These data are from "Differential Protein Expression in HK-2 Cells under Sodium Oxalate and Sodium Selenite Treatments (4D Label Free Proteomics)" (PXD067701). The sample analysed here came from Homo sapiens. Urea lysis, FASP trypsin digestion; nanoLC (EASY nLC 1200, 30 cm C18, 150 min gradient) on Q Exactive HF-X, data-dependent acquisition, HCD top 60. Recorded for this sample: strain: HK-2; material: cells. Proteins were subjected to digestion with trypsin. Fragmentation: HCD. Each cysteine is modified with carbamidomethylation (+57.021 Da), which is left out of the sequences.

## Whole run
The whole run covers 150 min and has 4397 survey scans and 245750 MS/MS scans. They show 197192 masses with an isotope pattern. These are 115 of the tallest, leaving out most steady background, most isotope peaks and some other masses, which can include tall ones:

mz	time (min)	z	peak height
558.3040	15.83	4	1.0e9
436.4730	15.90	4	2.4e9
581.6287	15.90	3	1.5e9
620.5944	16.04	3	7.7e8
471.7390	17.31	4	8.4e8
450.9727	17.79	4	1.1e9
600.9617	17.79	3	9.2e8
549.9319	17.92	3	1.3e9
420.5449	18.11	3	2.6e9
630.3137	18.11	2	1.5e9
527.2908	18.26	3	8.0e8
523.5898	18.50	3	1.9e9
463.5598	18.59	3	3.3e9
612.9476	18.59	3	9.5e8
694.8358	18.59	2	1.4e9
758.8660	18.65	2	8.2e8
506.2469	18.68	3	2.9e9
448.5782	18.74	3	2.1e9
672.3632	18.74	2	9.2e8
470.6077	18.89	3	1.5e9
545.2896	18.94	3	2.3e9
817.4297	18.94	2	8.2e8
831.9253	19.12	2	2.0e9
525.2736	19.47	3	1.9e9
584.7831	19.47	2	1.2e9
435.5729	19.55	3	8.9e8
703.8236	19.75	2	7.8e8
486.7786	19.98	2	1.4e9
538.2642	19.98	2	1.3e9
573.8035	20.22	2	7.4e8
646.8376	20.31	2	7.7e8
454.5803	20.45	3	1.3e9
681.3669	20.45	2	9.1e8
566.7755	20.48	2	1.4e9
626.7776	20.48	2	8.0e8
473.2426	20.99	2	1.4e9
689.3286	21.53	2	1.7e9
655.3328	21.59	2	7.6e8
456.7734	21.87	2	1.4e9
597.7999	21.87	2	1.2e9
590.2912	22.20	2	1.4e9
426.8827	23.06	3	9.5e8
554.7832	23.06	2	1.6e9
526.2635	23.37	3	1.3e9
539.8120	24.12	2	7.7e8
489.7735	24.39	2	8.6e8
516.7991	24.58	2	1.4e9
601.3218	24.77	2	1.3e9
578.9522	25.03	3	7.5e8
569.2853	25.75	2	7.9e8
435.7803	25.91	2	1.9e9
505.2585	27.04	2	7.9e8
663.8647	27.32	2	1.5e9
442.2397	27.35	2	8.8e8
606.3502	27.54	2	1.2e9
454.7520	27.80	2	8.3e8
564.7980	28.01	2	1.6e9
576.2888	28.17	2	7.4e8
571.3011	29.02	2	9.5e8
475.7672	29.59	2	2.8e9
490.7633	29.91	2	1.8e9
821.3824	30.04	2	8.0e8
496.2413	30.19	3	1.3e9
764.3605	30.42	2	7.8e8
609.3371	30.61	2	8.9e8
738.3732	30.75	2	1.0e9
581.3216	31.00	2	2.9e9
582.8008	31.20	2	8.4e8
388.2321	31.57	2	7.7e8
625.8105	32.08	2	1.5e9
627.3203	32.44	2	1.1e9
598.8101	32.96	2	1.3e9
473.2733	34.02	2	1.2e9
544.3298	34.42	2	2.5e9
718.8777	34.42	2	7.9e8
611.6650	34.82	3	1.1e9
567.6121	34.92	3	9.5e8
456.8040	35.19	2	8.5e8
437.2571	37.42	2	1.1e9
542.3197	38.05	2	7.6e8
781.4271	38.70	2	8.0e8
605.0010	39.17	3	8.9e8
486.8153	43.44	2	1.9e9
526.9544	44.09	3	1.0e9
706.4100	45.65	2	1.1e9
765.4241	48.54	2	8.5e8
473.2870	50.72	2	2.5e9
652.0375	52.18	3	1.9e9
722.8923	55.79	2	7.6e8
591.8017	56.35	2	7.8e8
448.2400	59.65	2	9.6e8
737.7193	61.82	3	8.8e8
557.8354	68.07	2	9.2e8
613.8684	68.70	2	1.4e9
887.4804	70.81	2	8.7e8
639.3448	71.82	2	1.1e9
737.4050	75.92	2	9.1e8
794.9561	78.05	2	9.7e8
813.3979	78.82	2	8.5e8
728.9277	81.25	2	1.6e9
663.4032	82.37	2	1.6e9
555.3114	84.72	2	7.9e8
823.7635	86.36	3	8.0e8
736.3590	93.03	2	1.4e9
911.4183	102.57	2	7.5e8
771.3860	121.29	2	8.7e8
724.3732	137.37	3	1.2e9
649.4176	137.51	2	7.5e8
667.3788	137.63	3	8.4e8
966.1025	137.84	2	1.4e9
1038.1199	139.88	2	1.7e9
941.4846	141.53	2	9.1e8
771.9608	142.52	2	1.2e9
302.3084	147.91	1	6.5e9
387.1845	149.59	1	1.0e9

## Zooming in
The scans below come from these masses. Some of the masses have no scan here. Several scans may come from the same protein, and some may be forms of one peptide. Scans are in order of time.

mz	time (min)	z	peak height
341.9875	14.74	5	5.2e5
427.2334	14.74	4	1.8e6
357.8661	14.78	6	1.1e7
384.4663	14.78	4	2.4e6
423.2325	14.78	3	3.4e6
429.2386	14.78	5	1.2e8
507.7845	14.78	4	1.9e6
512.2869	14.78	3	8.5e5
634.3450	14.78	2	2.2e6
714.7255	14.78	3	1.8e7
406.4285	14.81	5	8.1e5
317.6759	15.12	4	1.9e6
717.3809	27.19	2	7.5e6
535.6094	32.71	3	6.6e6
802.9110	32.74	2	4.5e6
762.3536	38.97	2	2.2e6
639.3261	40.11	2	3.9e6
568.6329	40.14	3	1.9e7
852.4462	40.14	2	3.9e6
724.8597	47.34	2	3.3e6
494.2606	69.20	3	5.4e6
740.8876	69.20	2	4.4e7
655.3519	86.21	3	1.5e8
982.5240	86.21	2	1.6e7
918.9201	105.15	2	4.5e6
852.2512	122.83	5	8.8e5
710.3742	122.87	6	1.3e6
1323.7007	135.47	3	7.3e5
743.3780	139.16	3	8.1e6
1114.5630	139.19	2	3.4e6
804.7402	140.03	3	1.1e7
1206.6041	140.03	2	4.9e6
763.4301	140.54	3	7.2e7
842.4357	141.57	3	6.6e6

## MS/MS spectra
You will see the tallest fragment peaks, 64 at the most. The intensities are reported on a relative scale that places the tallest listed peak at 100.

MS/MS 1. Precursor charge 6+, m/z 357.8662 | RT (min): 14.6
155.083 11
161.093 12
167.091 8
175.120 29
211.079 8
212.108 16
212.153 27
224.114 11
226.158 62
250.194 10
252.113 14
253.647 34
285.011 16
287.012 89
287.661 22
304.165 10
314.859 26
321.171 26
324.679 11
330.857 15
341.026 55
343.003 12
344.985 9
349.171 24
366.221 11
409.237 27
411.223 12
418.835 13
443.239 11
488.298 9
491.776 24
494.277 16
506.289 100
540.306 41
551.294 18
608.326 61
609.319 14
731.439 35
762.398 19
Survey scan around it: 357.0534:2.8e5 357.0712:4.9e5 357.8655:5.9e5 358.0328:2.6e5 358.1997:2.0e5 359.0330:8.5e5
Peak assignments:
175.12 y1 +R
409.24 y3 +PH
506.29 y4 +P
253.65 y4²⁺
731.44 y6 +PK
366.22 y6²⁺
491.78 y9²⁺ +GGH
540.31 y10²⁺ +P
212.11 b3 +GGP
494.28 b6 +KPG
551.29 b7 +G
608.33 b8 +G
762.40 b10 +PG
609.32 b15²⁺
155.08 int GP
226.16 int PK
252.11 int GGH
Proposed peptides: {"GGPKPGGGPGLSTPGGHPKPPHR": "confident, 99%"}

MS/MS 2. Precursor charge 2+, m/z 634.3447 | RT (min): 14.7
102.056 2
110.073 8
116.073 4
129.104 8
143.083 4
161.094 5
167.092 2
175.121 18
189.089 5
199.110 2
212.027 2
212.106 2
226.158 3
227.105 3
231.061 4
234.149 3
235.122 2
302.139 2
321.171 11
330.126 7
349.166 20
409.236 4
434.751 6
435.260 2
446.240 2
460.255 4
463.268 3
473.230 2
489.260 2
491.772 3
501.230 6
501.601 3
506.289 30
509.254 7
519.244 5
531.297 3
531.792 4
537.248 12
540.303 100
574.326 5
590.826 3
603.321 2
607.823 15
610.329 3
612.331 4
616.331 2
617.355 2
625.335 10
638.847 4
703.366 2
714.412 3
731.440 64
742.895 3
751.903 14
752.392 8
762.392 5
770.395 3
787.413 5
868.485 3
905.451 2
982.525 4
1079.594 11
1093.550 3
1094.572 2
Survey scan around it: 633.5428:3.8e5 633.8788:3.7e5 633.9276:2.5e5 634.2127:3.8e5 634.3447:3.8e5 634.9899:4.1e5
Against scan 1, the neutral mass is about 874.48 Da lighter. The two peak together, so the shorter may have broken off the longer in the ion source. Recurring here: that scan's y1, y3, y4, y6, y9²⁺ and y10²⁺.
Peak assignments:
175.12 y1 +R
409.24 y3 +PH
506.29 y4 +P
731.44 y6 +PK
868.49 y7 +H
434.75 y7²⁺
463.27 y8²⁺ +G
982.53 y9 +G
491.77 y9²⁺
1079.59 y10 +P
540.30 y10²⁺
590.83 y11²⁺ +T
189.09 b2 +ST
537.25 b6
762.39 b8 +PK
1093.55 b11 +PPH
489.26 y4-NH3
617.36 y5-NH3
714.41 y6-NH3
531.79 y10-NH3²⁺
519.24 b6-H2O
161.09 a2
509.25 a6
625.34 parent-H2O²⁺
199.11 int TP
212.11 int PGG
226.16 int PK
235.12 int HP
349.17 int PGGH
110.07 immonium H
Proposed peptides: {"STPGGHPKPPHR": "confident, 99%"}

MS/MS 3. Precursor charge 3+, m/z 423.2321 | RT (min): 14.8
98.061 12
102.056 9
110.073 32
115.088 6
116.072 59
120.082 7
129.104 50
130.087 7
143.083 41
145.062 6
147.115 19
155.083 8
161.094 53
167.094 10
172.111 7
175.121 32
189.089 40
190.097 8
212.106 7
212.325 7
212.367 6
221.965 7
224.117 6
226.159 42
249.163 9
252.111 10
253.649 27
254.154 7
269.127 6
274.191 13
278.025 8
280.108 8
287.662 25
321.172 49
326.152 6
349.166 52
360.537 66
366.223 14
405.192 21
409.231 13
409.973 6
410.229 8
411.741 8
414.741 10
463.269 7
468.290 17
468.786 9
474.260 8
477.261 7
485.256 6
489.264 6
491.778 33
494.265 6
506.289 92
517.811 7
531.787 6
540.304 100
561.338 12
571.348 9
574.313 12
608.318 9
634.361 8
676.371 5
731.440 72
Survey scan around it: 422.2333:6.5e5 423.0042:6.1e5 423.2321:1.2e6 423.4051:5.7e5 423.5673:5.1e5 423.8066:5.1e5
The same neutral mass as scan 2, at another charge and at about the same time. Shared peaks include that scan's b2, y1, y3, y4, y6, y8²⁺, y9²⁺ and y10²⁺.
Peak assignments:
175.12 y1 +R
409.23 y3 +PH
506.29 y4 +P
253.65 y4²⁺
731.44 y6 +PK
366.22 y6²⁺
463.27 y8²⁺ +GH
491.78 y9²⁺ +G
540.30 y10²⁺ +P
360.54 y10³⁺
189.09 b2 +ST
269.13 b6²⁺
489.26 y4-NH3
531.79 y10-NH3²⁺
161.09 a2
155.08 int PG
212.11 int PGG
226.16 int PK
252.11 int GGH
349.17 int PGGH
574.31 int PGGHPK
110.07 immonium H
Proposed peptides: {"STPGGHPKPPHR": "confident, 99%"}

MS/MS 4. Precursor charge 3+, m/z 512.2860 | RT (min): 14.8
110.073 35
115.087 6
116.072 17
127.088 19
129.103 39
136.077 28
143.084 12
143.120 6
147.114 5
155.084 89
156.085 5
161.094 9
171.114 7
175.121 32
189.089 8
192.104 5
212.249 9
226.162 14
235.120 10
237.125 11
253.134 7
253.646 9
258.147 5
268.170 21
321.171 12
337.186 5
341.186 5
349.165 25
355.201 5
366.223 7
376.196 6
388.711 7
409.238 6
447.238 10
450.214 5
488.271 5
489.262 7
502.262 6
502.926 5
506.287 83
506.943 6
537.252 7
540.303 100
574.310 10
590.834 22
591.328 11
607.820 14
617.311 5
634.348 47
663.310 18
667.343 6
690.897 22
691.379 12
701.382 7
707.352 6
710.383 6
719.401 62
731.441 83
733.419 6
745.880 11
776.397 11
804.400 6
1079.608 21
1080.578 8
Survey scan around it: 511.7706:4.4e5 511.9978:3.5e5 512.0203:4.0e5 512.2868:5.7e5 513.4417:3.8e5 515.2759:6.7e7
Compared with scan 2, this peptide measures about 267.16 Da heavier. The two peak together, so the shorter may have broken off the longer in the ion source. Shared peaks include scan 2's y1, y3, y4, y6, y10, y10²⁺ and y11²⁺. Moved by the same mass: scan 2's b6 to 804.40 (b9 here).
Peak assignments:
175.12 y1 +R
409.24 y3 +PH
506.29 y4 +P
253.65 y4²⁺
731.44 y6 +PK
366.22 y6²⁺
1079.61 y10
540.30 y10²⁺
590.83 y11²⁺ +T
634.35 y12²⁺ +S
690.90 y13²⁺ +L
719.40 y14²⁺ +G
155.08 b2 +PG
268.17 b3 +L
355.20 b4 +S
667.34 b8
804.40 b9 +H
489.26 y4-NH3
710.38 y14-H2O²⁺
337.19 b4-H2O
127.09 a2
143.12 int GL-CO
161.09 int ST-CO
171.11 int GL
189.09 int ST
235.12 int HP
258.15 int GLS
349.17 int PGGH
110.07 immonium H
156.09 b2 13C
Proposed peptides: {"PGLSTPGGHPKPPHR": "confident, 99%"}

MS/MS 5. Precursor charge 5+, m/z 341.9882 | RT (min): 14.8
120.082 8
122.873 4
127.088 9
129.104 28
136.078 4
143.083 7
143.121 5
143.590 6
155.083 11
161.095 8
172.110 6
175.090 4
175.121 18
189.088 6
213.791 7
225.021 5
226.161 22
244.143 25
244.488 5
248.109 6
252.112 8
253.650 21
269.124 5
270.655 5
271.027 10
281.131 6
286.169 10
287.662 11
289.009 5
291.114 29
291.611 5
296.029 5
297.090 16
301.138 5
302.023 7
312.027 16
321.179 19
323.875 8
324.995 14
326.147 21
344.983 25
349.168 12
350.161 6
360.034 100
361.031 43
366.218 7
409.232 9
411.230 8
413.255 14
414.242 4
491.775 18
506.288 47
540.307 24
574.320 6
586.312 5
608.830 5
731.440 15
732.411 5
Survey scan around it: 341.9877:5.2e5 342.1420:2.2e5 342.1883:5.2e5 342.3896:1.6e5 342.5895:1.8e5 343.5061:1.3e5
Relative to scan 4, this peptide measures about 171.07 Da heavier. Recurring here: scan 4's y1, y3, y4, y4²⁺, y6, y6²⁺ and y10²⁺. Shifted by that mass: scan 4's b2 to 326.15 (b5 here).
Peak assignments:
175.12 y1 +R
409.23 y3 +PH
506.29 y4 +P
253.65 y4²⁺
731.44 y6 +PK
366.22 y6²⁺
244.49 y6³⁺
491.78 y9²⁺ +GGH
540.31 y10²⁺ +P
269.12 b4
326.15 b5 +G
252.11 int GGH
349.17 int PGGH
Proposed peptides: {"GGGPGLSTPGGHPKPPHR": "probable, 90%"}

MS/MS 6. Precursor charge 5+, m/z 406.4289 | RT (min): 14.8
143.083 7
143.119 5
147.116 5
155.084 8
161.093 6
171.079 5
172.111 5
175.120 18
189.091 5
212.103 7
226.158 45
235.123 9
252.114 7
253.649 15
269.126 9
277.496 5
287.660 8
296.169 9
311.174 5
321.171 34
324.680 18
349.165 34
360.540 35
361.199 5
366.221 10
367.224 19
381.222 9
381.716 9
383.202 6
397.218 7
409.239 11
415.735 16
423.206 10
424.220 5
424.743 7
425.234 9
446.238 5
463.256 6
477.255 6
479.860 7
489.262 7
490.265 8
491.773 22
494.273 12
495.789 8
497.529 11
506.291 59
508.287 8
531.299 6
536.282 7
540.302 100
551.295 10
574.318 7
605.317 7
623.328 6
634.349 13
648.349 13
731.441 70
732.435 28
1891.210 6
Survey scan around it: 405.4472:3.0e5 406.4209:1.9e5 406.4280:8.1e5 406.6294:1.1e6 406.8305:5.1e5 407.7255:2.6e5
Relative to scan 1, the neutral mass is about 114.05 Da lighter. Shared peaks include that scan's y1, y3, y4, y4²⁺, y6, y6²⁺, y9²⁺ and y10²⁺. Moved by the same mass: that scan's b8 to 494.27 (b6 here), b10 to 648.35 (b8 here).
Peak assignments:
175.12 y1 +R
409.24 y3 +PH
506.29 y4 +P
253.65 y4²⁺
731.44 y6 +PK
366.22 y6²⁺
463.26 y8²⁺ +GH
491.77 y9²⁺ +G
540.30 y10²⁺ +P
360.54 y10³⁺
634.35 y12²⁺ +ST
531.30 y16³⁺
226.16 b2 +PK
494.27 b6
296.17 b7²⁺ +P
648.35 b8 +G
324.68 b8²⁺
381.22 b9²⁺ +L
424.74 b10²⁺ +S
508.29 b17³⁺
489.26 y4-NH3
477.26 b6-NH3
287.66 b7-NH3²⁺
415.74 b10-H2O²⁺
155.08 int PG
212.10 int PGG
235.12 int HP
252.11 int GGH
269.13 int PGGG
349.17 int PGGH
423.21 int PGGGPG
574.32 int PGGHPK
Proposed peptides: {"PKPGGGPGLSTPGGHPKPPHR": "confident, 99%"}

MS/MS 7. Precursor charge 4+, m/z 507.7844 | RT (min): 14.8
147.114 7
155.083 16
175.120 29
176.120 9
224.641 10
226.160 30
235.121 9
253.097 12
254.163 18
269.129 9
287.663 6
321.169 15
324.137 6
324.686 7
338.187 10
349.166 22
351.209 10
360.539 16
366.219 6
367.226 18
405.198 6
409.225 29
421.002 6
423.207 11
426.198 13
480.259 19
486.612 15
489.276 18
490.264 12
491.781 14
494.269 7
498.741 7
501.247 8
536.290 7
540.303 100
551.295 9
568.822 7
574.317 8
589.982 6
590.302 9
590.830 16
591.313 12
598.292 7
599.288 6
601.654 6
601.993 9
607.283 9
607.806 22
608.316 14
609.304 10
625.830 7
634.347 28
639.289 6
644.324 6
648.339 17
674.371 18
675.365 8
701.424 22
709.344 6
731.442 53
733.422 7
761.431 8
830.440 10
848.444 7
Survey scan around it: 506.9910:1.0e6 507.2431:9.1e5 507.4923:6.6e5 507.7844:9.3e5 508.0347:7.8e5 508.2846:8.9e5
Same neutral mass as scan 6, in a different charge state and at about the same time. Shared peaks include scan 6's b8, y1, y6, y6²⁺, y9²⁺, y10²⁺, y10³⁺ and y12²⁺.
Peak assignments:
175.12 y1 +R
409.23 y3 +PH
731.44 y6 +PKP
366.22 y6²⁺
491.78 y9²⁺ +GGH
540.30 y10²⁺ +P
360.54 y10³⁺
590.83 y11²⁺ +T
634.35 y12²⁺ +S
601.65 y19³⁺
226.16 b2 +PK
494.27 b6
648.34 b8 +PG
761.43 b9 +L
625.83 y12-NH3²⁺
830.44 b10-H2O
349.17 int PGGH
601.99 y19³⁺ 13C
Proposed peptides: {"PKPGGGPGLSTPGGHPKPPHR": "probable, 90%"}

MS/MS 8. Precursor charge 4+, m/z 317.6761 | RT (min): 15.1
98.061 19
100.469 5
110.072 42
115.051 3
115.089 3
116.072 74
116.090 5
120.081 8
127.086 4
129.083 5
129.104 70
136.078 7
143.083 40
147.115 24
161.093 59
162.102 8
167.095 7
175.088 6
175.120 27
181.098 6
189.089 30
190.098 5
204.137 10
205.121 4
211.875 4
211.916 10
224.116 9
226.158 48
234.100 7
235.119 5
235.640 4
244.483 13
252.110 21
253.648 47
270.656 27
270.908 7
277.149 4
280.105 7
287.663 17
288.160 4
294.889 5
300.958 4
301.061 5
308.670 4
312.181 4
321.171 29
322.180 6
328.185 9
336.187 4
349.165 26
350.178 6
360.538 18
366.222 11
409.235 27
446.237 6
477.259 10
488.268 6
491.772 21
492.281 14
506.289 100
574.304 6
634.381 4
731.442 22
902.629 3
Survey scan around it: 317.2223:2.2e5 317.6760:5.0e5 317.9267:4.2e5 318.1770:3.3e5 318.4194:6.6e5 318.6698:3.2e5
Same neutral mass as scan 2, at another charge and at about the same time. Shared peaks include that scan's b2, y1, y3, y4, y6 and y9²⁺.
Peak assignments:
175.12 y1 +R
312.18 y2 +H
409.24 y3 +P
205.12 y3²⁺
506.29 y4 +P
253.65 y4²⁺
634.38 y5 +K
731.44 y6 +P
366.22 y6²⁺
244.48 y6³⁺
491.77 y9²⁺ +GGH
328.19 y9³⁺
360.54 y10³⁺ +P
270.66 y10⁴⁺
189.09 b2 +ST
161.09 a2
115.05 int GG
226.16 int PK
252.11 int GGH
349.17 int PGGH
110.07 immonium H
270.91 y10⁴⁺ 13C
Proposed peptides: {"STPGGHPKPPHR": "confident, 99%"}

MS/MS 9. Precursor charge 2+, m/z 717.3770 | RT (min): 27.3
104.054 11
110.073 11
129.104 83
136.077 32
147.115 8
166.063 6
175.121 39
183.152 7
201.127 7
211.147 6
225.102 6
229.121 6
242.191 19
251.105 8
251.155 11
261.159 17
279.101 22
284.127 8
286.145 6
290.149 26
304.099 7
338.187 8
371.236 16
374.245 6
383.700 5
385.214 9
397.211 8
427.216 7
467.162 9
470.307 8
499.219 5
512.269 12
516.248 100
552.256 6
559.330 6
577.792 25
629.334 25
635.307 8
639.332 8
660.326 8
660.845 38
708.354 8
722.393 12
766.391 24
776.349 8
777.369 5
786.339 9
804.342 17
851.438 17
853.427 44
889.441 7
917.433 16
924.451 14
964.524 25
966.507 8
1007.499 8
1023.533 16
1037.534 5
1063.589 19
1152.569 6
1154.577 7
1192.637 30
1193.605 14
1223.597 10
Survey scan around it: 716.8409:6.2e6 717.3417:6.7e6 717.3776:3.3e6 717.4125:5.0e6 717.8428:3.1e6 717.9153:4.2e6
Peak assignments:
175.12 y1 +R
924.45 y7
1037.53 y8 +I
1152.57 y9 +D
1223.60 y10 +A
660.85 y11²⁺ +P
211.15 b2 +LP
397.21 b4 +AD
722.39 b7-H2O
183.15 a2
Proposed peptides: {"LPADITEDEFKR": "likely, 80%"}

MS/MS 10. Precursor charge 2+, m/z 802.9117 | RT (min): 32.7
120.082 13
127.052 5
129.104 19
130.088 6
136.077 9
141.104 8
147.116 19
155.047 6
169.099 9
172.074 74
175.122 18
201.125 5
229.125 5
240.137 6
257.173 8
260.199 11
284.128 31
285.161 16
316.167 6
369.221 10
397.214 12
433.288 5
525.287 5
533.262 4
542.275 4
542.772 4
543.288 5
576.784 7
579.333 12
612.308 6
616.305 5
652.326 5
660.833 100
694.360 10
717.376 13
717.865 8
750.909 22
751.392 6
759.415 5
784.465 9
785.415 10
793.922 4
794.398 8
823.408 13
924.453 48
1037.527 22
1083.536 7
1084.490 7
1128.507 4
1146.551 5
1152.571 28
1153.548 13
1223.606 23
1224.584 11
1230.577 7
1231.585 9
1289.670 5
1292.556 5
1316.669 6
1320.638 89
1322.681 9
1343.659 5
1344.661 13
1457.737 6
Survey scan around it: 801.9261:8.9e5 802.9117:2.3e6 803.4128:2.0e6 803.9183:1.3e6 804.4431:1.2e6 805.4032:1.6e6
Peak assignments:
175.12 y1 +R
579.33 y4 +EFK
694.36 y5 +D
823.41 y6 +E
924.45 y7 +T
1037.53 y8 +I
1152.57 y9 +D
576.78 y9²⁺
1223.61 y10 +A
612.31 y10²⁺
660.83 y11²⁺ +P
717.38 y12²⁺ +L
172.07 b2 +GN
285.16 b3 +L
652.33 y11-NH3²⁺
155.05 b2-NH3
794.40 parent-NH3²⁺
141.10 int PA-CO
169.10 int PA
284.13 int PAD
397.21 int LPAD
120.08 immonium F
Proposed peptides: {"GNLPADITEDEFKR": "confident, 99%"}

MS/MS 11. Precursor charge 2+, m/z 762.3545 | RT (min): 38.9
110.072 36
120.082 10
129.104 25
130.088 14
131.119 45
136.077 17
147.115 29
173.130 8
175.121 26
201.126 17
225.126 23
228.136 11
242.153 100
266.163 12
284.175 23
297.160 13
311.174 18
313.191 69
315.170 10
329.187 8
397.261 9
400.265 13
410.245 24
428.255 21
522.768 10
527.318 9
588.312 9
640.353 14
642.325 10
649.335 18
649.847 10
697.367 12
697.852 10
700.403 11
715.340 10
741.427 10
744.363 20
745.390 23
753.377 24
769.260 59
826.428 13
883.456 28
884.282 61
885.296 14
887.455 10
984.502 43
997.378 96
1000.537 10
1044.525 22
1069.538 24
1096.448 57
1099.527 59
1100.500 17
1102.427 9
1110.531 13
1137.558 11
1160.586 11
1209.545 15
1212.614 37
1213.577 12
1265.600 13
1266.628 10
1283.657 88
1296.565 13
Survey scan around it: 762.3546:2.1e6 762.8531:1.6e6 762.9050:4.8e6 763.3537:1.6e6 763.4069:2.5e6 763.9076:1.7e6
Peak assignments:
175.12 y1 +R
769.26 y6
884.28 y7 +D
997.38 y8 +L
1096.45 y9 +V
1209.55 y10 +L
1296.57 y11 +S
228.14 b3 +AGV
315.17 b4 +S
428.26 b5 +L
527.32 b6 +V
297.16 b4-H2O
410.25 b5-H2O
Proposed peptides: {"AGVSLVLDGCGCCR": "confident, 99%"}

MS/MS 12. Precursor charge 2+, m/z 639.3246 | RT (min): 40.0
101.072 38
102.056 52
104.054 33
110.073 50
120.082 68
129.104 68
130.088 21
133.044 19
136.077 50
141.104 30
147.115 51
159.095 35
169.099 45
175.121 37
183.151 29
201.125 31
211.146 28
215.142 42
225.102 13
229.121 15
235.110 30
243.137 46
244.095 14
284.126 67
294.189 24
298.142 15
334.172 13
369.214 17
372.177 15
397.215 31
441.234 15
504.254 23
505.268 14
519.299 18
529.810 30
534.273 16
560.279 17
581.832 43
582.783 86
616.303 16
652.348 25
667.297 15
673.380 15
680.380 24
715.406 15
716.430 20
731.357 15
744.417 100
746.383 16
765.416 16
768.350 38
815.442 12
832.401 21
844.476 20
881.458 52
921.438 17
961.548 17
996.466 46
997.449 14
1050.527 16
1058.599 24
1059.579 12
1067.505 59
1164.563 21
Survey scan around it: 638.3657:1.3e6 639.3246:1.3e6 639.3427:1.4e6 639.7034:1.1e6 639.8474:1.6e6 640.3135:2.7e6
Peak assignments:
147.12 y1 +K
294.19 y2 +F
667.30 y5 +EDE
768.35 y6 +T
996.47 y8 +DI
1067.51 y9 +A
1164.56 y10 +P
582.78 y10²⁺
211.15 b2 +LP
397.22 b4 +AD
129.10 y1-H2O
130.09 y1-NH3
183.15 a2
284.13 int PAD
102.06 immonium E
120.08 immonium F
Proposed peptides: {"LPADITEDEFK": "confident, 99%"}

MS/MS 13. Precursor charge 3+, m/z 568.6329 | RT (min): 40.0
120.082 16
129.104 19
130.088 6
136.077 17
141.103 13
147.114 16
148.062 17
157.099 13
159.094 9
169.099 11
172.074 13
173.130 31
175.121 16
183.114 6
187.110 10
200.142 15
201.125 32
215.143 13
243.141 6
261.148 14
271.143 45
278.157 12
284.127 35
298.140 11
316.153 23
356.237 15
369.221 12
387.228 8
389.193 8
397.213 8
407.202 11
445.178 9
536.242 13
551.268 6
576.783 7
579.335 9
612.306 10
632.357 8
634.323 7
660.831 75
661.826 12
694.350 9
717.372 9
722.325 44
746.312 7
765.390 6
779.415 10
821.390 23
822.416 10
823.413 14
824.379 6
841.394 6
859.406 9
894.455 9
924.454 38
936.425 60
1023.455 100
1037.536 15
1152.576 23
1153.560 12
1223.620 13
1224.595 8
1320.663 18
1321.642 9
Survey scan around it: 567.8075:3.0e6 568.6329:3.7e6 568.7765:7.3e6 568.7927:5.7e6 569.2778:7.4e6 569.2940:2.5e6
Against scan 10, the neutral mass is about 99.07 Da heavier. Shared peaks include scan 10's y7, y8, y9, y9²⁺, y10, y10²⁺, y11²⁺ and y12²⁺. Shifted by that mass: that scan's b2 to 271.14 (b3 here).
Peak assignments:
175.12 y1 +R
579.34 y4 +EFK
694.35 y5 +D
823.41 y6 +E
924.45 y7 +T
1037.54 y8 +I
1152.58 y9 +D
576.78 y9²⁺
1223.62 y10 +A
612.31 y10²⁺
1320.66 y11 +P
660.83 y11²⁺
717.37 y12²⁺ +L
157.10 b2 +VG
271.14 b3 +N
765.39 b14²⁺
129.10 a2
284.13 int PAD
397.21 int LPAD
120.08 immonium F
Proposed peptides: {"VGNLPADITEDEFKR": "confident, 99%"}

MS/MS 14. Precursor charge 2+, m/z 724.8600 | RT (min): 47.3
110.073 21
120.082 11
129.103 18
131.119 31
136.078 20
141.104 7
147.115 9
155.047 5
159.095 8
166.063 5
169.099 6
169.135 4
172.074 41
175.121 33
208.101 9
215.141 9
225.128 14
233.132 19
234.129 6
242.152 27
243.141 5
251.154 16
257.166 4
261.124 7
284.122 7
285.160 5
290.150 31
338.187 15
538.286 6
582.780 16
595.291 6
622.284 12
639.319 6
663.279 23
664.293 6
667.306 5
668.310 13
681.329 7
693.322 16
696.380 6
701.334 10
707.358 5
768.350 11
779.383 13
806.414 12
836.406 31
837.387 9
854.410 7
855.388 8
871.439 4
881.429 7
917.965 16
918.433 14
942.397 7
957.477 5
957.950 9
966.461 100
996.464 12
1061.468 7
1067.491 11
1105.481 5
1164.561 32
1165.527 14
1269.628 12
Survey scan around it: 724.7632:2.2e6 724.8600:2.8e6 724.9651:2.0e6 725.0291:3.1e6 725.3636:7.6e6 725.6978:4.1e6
Against scan 10, the neutral mass is about 156.10 Da lighter. Shared peaks include scan 10's b2 and b3. Shifted by that mass: scan 10's y6 to 667.31 (y5 here), y7 to 768.35 (y6 here), y8 to 881.43 (y7 here), y9 to 996.46 (y8 here), y10 to 1067.49 (y9 here).
Peak assignments:
147.12 y1 +K
667.31 y5
768.35 y6 +T
881.43 y7 +I
996.46 y8 +D
1067.49 y9 +A
1164.56 y10 +P
582.78 y10²⁺
639.32 y11²⁺ +L
172.07 b2 +GN
285.16 b3 +L
129.10 y1-H2O
155.05 b2-NH3
257.17 a3
120.08 immonium F
Proposed peptides: {"GNLPADITEDEFK": "confident, 99%"}

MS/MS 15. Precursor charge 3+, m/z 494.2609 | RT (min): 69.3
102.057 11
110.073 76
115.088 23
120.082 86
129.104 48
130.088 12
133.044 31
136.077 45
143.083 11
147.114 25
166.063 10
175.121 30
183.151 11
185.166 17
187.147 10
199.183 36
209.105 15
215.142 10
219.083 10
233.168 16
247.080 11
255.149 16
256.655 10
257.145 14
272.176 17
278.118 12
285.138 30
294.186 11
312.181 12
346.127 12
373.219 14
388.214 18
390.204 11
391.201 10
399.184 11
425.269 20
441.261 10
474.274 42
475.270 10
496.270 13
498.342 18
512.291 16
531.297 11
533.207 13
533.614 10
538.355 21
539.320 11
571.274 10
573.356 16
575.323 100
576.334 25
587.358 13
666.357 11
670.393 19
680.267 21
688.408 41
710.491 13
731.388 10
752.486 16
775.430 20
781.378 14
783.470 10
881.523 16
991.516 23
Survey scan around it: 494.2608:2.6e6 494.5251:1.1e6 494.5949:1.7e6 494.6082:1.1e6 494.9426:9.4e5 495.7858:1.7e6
Peak assignments:
175.12 y1 +R
272.18 y2 +P
373.22 y3 +T
474.27 y4 +T
575.32 y5 +T
688.41 y6 +L
533.21 b5
680.27 b6 +F
255.15 y2-NH3
670.39 y6-H2O
783.47 y7-H2O
133.04 a1
102.06 immonium E
120.08 immonium F
Proposed peptides: {"CSEGVFLLTTTPR": "confident, 99%"}

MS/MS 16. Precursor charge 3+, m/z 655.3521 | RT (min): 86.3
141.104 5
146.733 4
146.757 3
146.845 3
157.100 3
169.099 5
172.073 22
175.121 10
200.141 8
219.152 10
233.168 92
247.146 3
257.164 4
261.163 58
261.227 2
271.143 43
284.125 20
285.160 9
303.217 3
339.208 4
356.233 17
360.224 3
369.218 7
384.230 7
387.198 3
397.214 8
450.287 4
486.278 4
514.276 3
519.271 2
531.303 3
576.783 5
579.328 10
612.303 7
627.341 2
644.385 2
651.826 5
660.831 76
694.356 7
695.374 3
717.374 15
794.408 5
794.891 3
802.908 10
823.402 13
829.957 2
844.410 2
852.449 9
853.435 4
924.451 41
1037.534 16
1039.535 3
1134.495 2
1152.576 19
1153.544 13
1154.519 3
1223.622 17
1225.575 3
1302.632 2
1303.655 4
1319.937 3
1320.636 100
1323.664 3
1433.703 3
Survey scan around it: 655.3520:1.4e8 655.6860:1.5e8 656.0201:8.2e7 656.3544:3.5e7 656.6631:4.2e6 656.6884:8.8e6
Compared with scan 13, the neutral mass is about 260.16 Da heavier. Recurring here: scan 13's y7, y8, y9, y9²⁺, y10²⁺, y11, y11²⁺ and y12²⁺. Moved by the same mass: scan 13's b3 to 531.30 (b5 here).
Peak assignments:
175.12 y1 +R
303.22 y2 +K
450.29 y3 +F
579.33 y4 +E
694.36 y5 +D
823.40 y6 +E
924.45 y7 +T
1037.53 y8 +I
519.27 y8²⁺
1152.58 y9 +D
576.78 y9²⁺
612.30 y10²⁺ +A
1320.64 y11 +P
660.83 y11²⁺
717.37 y12²⁺ +L
802.91 y14²⁺ +GN
852.45 y15²⁺ +V
261.16 b2 +LF
531.30 b5 +VGN
644.39 b6 +L
1302.63 y11-H2O
651.83 y11-H2O²⁺
514.28 b5-NH3
233.17 a2
141.10 int PA-CO
157.10 int VG
169.10 int PA
172.07 int GN
219.15 int FV-CO
247.15 int FV
271.14 int VGN
284.13 int PAD
285.16 int GNL
384.23 int VGNL
397.21 int LPAD
Proposed peptides: {"LFVGNLPADITEDEFKR": "confident, 99%"}

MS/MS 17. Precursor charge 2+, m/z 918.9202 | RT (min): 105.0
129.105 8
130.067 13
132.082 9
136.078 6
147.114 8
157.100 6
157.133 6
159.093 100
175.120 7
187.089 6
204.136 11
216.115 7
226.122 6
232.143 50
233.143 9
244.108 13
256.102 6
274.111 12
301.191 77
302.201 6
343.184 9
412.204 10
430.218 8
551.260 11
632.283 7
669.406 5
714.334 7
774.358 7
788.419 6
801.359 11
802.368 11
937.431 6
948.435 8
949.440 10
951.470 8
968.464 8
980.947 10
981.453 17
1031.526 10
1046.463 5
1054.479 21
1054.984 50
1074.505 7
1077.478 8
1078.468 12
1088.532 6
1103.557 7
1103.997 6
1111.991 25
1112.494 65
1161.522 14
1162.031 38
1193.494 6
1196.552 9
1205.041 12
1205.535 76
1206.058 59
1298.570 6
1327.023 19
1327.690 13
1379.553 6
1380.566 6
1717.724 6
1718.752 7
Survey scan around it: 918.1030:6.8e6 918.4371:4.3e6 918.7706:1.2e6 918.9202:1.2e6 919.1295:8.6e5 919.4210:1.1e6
Peak assignments: -
Proposed peptides: no reliable match

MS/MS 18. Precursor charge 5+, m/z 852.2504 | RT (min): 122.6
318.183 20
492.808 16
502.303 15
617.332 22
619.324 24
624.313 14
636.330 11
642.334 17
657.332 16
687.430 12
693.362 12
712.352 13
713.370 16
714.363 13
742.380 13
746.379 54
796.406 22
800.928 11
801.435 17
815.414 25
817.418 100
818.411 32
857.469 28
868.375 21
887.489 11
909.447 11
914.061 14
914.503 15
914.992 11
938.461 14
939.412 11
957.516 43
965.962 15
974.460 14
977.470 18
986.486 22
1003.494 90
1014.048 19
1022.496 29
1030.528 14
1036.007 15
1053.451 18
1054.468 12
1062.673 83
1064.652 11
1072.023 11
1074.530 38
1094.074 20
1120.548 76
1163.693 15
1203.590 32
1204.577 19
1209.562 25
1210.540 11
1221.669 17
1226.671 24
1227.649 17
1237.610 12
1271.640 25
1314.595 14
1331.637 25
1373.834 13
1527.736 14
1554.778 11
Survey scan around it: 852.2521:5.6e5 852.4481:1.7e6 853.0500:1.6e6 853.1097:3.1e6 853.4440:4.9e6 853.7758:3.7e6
Peak assignments:
492.81 y8²⁺
800.93 y13²⁺
857.47 y14²⁺ +L
957.52 y16²⁺ +SI
1014.05 y17²⁺ +L
1094.07 y18²⁺ +C
815.41 b13²⁺
624.31 b16³⁺ +PSG
986.49 b17²⁺ +T
1036.01 b18²⁺ +V
977.47 b17-H2O²⁺
801.44 y13²⁺ 13C
Proposed peptides: {"CKFEPPLFHPNVYPSGTVCLSILEEDKDWRPAITIK": "possible, 60%"}

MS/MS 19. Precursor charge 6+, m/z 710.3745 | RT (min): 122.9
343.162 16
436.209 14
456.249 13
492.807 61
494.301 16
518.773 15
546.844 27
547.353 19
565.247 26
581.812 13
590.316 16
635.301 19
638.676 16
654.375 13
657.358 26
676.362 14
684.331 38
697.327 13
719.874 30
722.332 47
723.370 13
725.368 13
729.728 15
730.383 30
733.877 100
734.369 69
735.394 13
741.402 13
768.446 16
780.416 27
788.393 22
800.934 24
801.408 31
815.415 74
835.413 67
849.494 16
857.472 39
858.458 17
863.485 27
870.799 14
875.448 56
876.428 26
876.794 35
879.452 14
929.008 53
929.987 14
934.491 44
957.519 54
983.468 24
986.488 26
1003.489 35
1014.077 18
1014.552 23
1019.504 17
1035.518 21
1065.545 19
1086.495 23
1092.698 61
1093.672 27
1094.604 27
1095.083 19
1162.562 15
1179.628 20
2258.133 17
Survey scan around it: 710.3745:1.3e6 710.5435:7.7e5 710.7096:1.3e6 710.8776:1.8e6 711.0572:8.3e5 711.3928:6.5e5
Peak assignments:
492.81 y8²⁺
800.93 y13²⁺
857.47 y14²⁺ +L
957.52 y16²⁺ +SI
638.68 y16³⁺
1014.08 y17²⁺ +L
729.73 y18³⁺ +C
876.79 y23³⁺
436.21 b3 +CKF
565.25 b4 +E
1019.50 b8
684.33 b11²⁺ +HPN
733.88 b12²⁺ +V
815.42 b13²⁺ +Y
986.49 b17²⁺
725.37 b12-NH3²⁺
343.16 int PSGT
Proposed peptides: {"CKFEPPLFHPNVYPSGTVCLSILEEDKDWRPAITIK": "probable, 90%"}

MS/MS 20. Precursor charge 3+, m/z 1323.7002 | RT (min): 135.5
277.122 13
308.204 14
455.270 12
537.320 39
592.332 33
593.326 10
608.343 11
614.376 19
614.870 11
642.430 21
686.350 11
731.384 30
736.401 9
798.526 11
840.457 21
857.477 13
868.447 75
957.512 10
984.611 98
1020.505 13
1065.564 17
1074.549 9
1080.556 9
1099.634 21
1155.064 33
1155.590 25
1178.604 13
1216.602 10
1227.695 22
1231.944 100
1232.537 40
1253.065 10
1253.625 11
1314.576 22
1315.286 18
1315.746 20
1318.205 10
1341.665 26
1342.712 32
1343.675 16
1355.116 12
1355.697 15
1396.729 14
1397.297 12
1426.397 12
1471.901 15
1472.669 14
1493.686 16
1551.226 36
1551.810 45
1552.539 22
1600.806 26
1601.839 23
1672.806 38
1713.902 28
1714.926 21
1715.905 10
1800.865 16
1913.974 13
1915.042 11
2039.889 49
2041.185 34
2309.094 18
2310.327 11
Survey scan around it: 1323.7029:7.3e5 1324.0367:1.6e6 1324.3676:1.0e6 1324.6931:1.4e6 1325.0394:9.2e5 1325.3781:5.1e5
Compared with scan 19, this peptide measures about 288.12 Da lighter. The peaks in common include scan 19's y14²⁺ and y16²⁺. Shifted by that mass: that scan's b4 to 277.12 (b2 here), b8 to 731.38 (b6 here).
Peak assignments:
642.43 y6
798.53 y7 +R
984.61 y8 +W
1099.63 y9 +D
614.38 y10²⁺ +K
736.40 y12²⁺ +ED
1600.81 y13 +E
1713.90 y14 +L
857.48 y14²⁺
957.51 y16²⁺ +SI
277.12 b2 +FE
731.38 b6
868.45 b7 +H
1178.60 b10 +PNV
1341.67 b11 +Y
455.27 int PPLF
592.33 int PPLFH
Proposed peptides: {"FEPPLFHPNVYPSGTVCLSILEEDKDWRPAITIK": "probable, 90%"}

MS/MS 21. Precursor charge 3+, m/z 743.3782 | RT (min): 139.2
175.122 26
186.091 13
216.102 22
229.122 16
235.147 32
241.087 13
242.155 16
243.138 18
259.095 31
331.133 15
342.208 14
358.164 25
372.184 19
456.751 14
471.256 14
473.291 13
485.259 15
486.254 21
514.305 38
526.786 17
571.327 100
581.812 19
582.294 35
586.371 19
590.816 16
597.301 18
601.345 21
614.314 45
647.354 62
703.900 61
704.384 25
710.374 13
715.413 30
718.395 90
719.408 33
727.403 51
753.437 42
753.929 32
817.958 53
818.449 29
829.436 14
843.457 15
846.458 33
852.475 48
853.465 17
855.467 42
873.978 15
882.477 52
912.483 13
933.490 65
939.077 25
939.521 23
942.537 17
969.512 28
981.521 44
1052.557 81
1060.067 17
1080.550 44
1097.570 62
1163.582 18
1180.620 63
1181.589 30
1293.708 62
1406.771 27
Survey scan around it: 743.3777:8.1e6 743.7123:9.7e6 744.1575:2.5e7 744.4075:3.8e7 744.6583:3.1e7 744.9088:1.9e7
Peak assignments:
175.12 y1 +R
514.31 y4 +PIE
571.33 y5 +G
718.40 y6 +F
846.46 y7 +Q
933.49 y8 +S
829.44 y7-NH3
235.15 a2
372.18 int LEE
Proposed peptides: {"YVSNELLEEAFSQFGPIER": "probable, 90%"}

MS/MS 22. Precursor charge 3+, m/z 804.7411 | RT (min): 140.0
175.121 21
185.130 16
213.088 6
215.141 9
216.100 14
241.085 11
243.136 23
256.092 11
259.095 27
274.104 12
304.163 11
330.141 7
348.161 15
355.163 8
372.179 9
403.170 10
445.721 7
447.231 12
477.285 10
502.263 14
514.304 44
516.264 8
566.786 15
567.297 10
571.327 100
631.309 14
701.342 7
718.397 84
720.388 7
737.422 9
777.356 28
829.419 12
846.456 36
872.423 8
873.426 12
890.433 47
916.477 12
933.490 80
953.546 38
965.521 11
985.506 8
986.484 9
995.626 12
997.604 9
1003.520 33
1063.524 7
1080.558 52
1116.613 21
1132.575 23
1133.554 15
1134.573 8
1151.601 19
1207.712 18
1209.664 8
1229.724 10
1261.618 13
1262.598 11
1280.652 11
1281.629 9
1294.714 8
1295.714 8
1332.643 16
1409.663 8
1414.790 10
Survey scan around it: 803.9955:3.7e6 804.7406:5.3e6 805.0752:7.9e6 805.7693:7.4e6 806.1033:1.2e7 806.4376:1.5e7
Compared with scan 21, the neutral mass is about 184.09 Da heavier. Shared peaks include that scan's y1, y4, y5, y6, y7 and y8.
Peak assignments:
175.12 y1 +R
304.16 y2 +E
514.30 y4 +PI
571.33 y5 +G
718.40 y6 +F
846.46 y7 +Q
933.49 y8 +S
1080.56 y9 +F
1151.60 y10 +A
1280.65 y11 +E
1409.66 y12 +E
348.16 b3 +SPY
447.23 b4 +V
777.36 b7 +SNE
890.43 b8 +L
1003.52 b9 +L
1132.58 b10 +E
1261.62 b11 +E
1332.64 b12 +A
829.42 y7-NH3
916.48 y8-NH3
1063.52 y9-NH3
1134.57 y10-NH3
567.30 y10-H2O²⁺
872.42 b8-H2O
985.51 b9-H2O
986.48 b9-NH3
215.14 int EL-CO
216.10 int SQ
241.09 int EE-H2O
243.14 int EL
259.10 int EE
372.18 int LEE
Proposed peptides: {"SPYVSNELLEEAFSQFGPIER": "confident, 98%"}

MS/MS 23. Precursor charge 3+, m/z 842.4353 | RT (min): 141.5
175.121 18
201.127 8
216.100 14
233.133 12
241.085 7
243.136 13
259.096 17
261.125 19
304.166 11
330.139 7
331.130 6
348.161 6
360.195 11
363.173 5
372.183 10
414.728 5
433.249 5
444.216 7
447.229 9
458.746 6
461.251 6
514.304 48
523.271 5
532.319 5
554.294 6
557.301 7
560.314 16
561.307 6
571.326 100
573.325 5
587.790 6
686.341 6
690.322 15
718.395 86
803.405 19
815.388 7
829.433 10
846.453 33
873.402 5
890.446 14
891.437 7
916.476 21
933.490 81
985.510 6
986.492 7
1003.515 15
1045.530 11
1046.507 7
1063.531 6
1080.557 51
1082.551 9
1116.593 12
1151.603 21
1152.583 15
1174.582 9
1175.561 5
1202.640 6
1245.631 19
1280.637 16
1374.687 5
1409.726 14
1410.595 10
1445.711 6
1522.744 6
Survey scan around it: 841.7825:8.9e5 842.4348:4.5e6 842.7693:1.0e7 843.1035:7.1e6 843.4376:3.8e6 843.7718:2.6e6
Against scan 22, the neutral mass is about 113.08 Da heavier. Shared peaks include scan 22's y4, y5, y6, y7, y8, y9, y10 and y11. Shifted by that mass: scan 22's b3 to 461.25 (b4 here), b4 to 560.31 (b5 here), b7 to 890.45 (b8 here), b8 to 1003.52 (b9 here), b9 to 1116.59 (b10 here).
Peak assignments:
175.12 y1 +R
304.17 y2 +E
514.30 y4 +PI
571.33 y5 +G
718.40 y6 +F
846.45 y7 +Q
933.49 y8 +S
1080.56 y9 +F
1151.60 y10 +A
1280.64 y11 +E
1522.74 y13 +LE
201.13 b2 +LS
461.25 b4 +PY
560.31 b5 +V
890.45 b8 +SNE
1003.52 b9 +L
1116.59 b10 +L
1245.63 b11 +E
1374.69 b12 +E
1445.71 b13 +A
554.29 y5-NH3
829.43 y7-NH3
414.73 y7-H2O²⁺
916.48 y8-NH3
1063.53 y9-NH3
873.40 b8-NH3
985.51 b9-H2O
986.49 b9-NH3
433.25 a4
532.32 a5
216.10 int SQ
233.13 int PY-CO
241.09 int EE-H2O
243.14 int EL
259.10 int EE
261.13 int PY
331.13 int SNE
348.16 int SPY
360.20 int PYV
372.18 int LEE
444.22 int SNEL
447.23 int SPYV
Proposed peptides: {"LSPYVSNELLEEAFSQFGPIER": "confident, 99%"}

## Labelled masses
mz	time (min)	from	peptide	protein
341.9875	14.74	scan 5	GGGPGLSTPGGHPKPPHR	SFPQ
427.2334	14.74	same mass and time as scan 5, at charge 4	GGGPGLSTPGGHPKPPHR	SFPQ
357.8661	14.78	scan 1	GGPKPGGGPGLSTPGGHPKPPHR	SFPQ
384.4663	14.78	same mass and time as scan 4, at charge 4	PGLSTPGGHPKPPHR	SFPQ
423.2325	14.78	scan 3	STPGGHPKPPHR	SFPQ
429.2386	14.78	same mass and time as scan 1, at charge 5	GGPKPGGGPGLSTPGGHPKPPHR	SFPQ
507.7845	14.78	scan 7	PKPGGGPGLSTPGGHPKPPHR	SFPQ
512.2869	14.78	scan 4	PGLSTPGGHPKPPHR	SFPQ
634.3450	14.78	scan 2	STPGGHPKPPHR	SFPQ
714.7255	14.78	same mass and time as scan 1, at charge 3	GGPKPGGGPGLSTPGGHPKPPHR	SFPQ
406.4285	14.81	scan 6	PKPGGGPGLSTPGGHPKPPHR	SFPQ
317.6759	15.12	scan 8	STPGGHPKPPHR	SFPQ
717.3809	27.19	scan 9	LPADITEDEFKR (uncertain)	SFPQ, if the peptide is right
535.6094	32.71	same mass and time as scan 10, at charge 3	GNLPADITEDEFKR	SFPQ
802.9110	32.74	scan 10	GNLPADITEDEFKR	SFPQ
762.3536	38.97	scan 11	AGVSLVLDGCGCCR	CCN2
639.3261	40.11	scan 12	LPADITEDEFK	SFPQ
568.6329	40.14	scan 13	VGNLPADITEDEFKR	SFPQ
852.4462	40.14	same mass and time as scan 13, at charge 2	VGNLPADITEDEFKR	SFPQ
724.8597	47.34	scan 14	GNLPADITEDEFK	SFPQ
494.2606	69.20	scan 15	CSEGVFLLTTTPR	SFPQ
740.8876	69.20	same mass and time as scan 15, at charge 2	CSEGVFLLTTTPR	SFPQ
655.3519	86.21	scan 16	LFVGNLPADITEDEFKR	SFPQ
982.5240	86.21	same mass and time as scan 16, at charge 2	LFVGNLPADITEDEFKR	SFPQ
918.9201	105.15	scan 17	not assigned	-
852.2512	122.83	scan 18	CKFEPPLFHPNVYPSGTVCLSILEEDKDWRPAITIK (uncertain)	UBE2I, if the peptide is right
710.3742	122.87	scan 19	CKFEPPLFHPNVYPSGTVCLSILEEDKDWRPAITIK	UBE2I
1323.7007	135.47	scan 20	FEPPLFHPNVYPSGTVCLSILEEDKDWRPAITIK	UBE2I
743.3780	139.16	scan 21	YVSNELLEEAFSQFGPIER	SFPQ
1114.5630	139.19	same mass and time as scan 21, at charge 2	YVSNELLEEAFSQFGPIER	SFPQ
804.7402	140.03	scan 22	SPYVSNELLEEAFSQFGPIER	SFPQ
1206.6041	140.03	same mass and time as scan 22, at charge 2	SPYVSNELLEEAFSQFGPIER	SFPQ
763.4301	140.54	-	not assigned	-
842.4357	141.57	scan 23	LSPYVSNELLEEAFSQFGPIER	SFPQ

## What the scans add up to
- Scans 1, 2, 3, 4, 5, 6, 7, 8, 10, 12, 13, 14, 15, 16, 21, 22 and 23: 14 peptides of Splicing factor, proline- and glutamine-rich (SFPQ, P23246). These scans cover residues 214-236, 299-315, 378-399 and 431-443 of its 707 residues. Scan 9 may belong here too.
- Scans 19 and 20: 2 peptides of SUMO-conjugating enzyme UBC9 (UBE2I, P63279). These scans cover residues 75-110 of its 158 residues. Scan 18 may belong here too.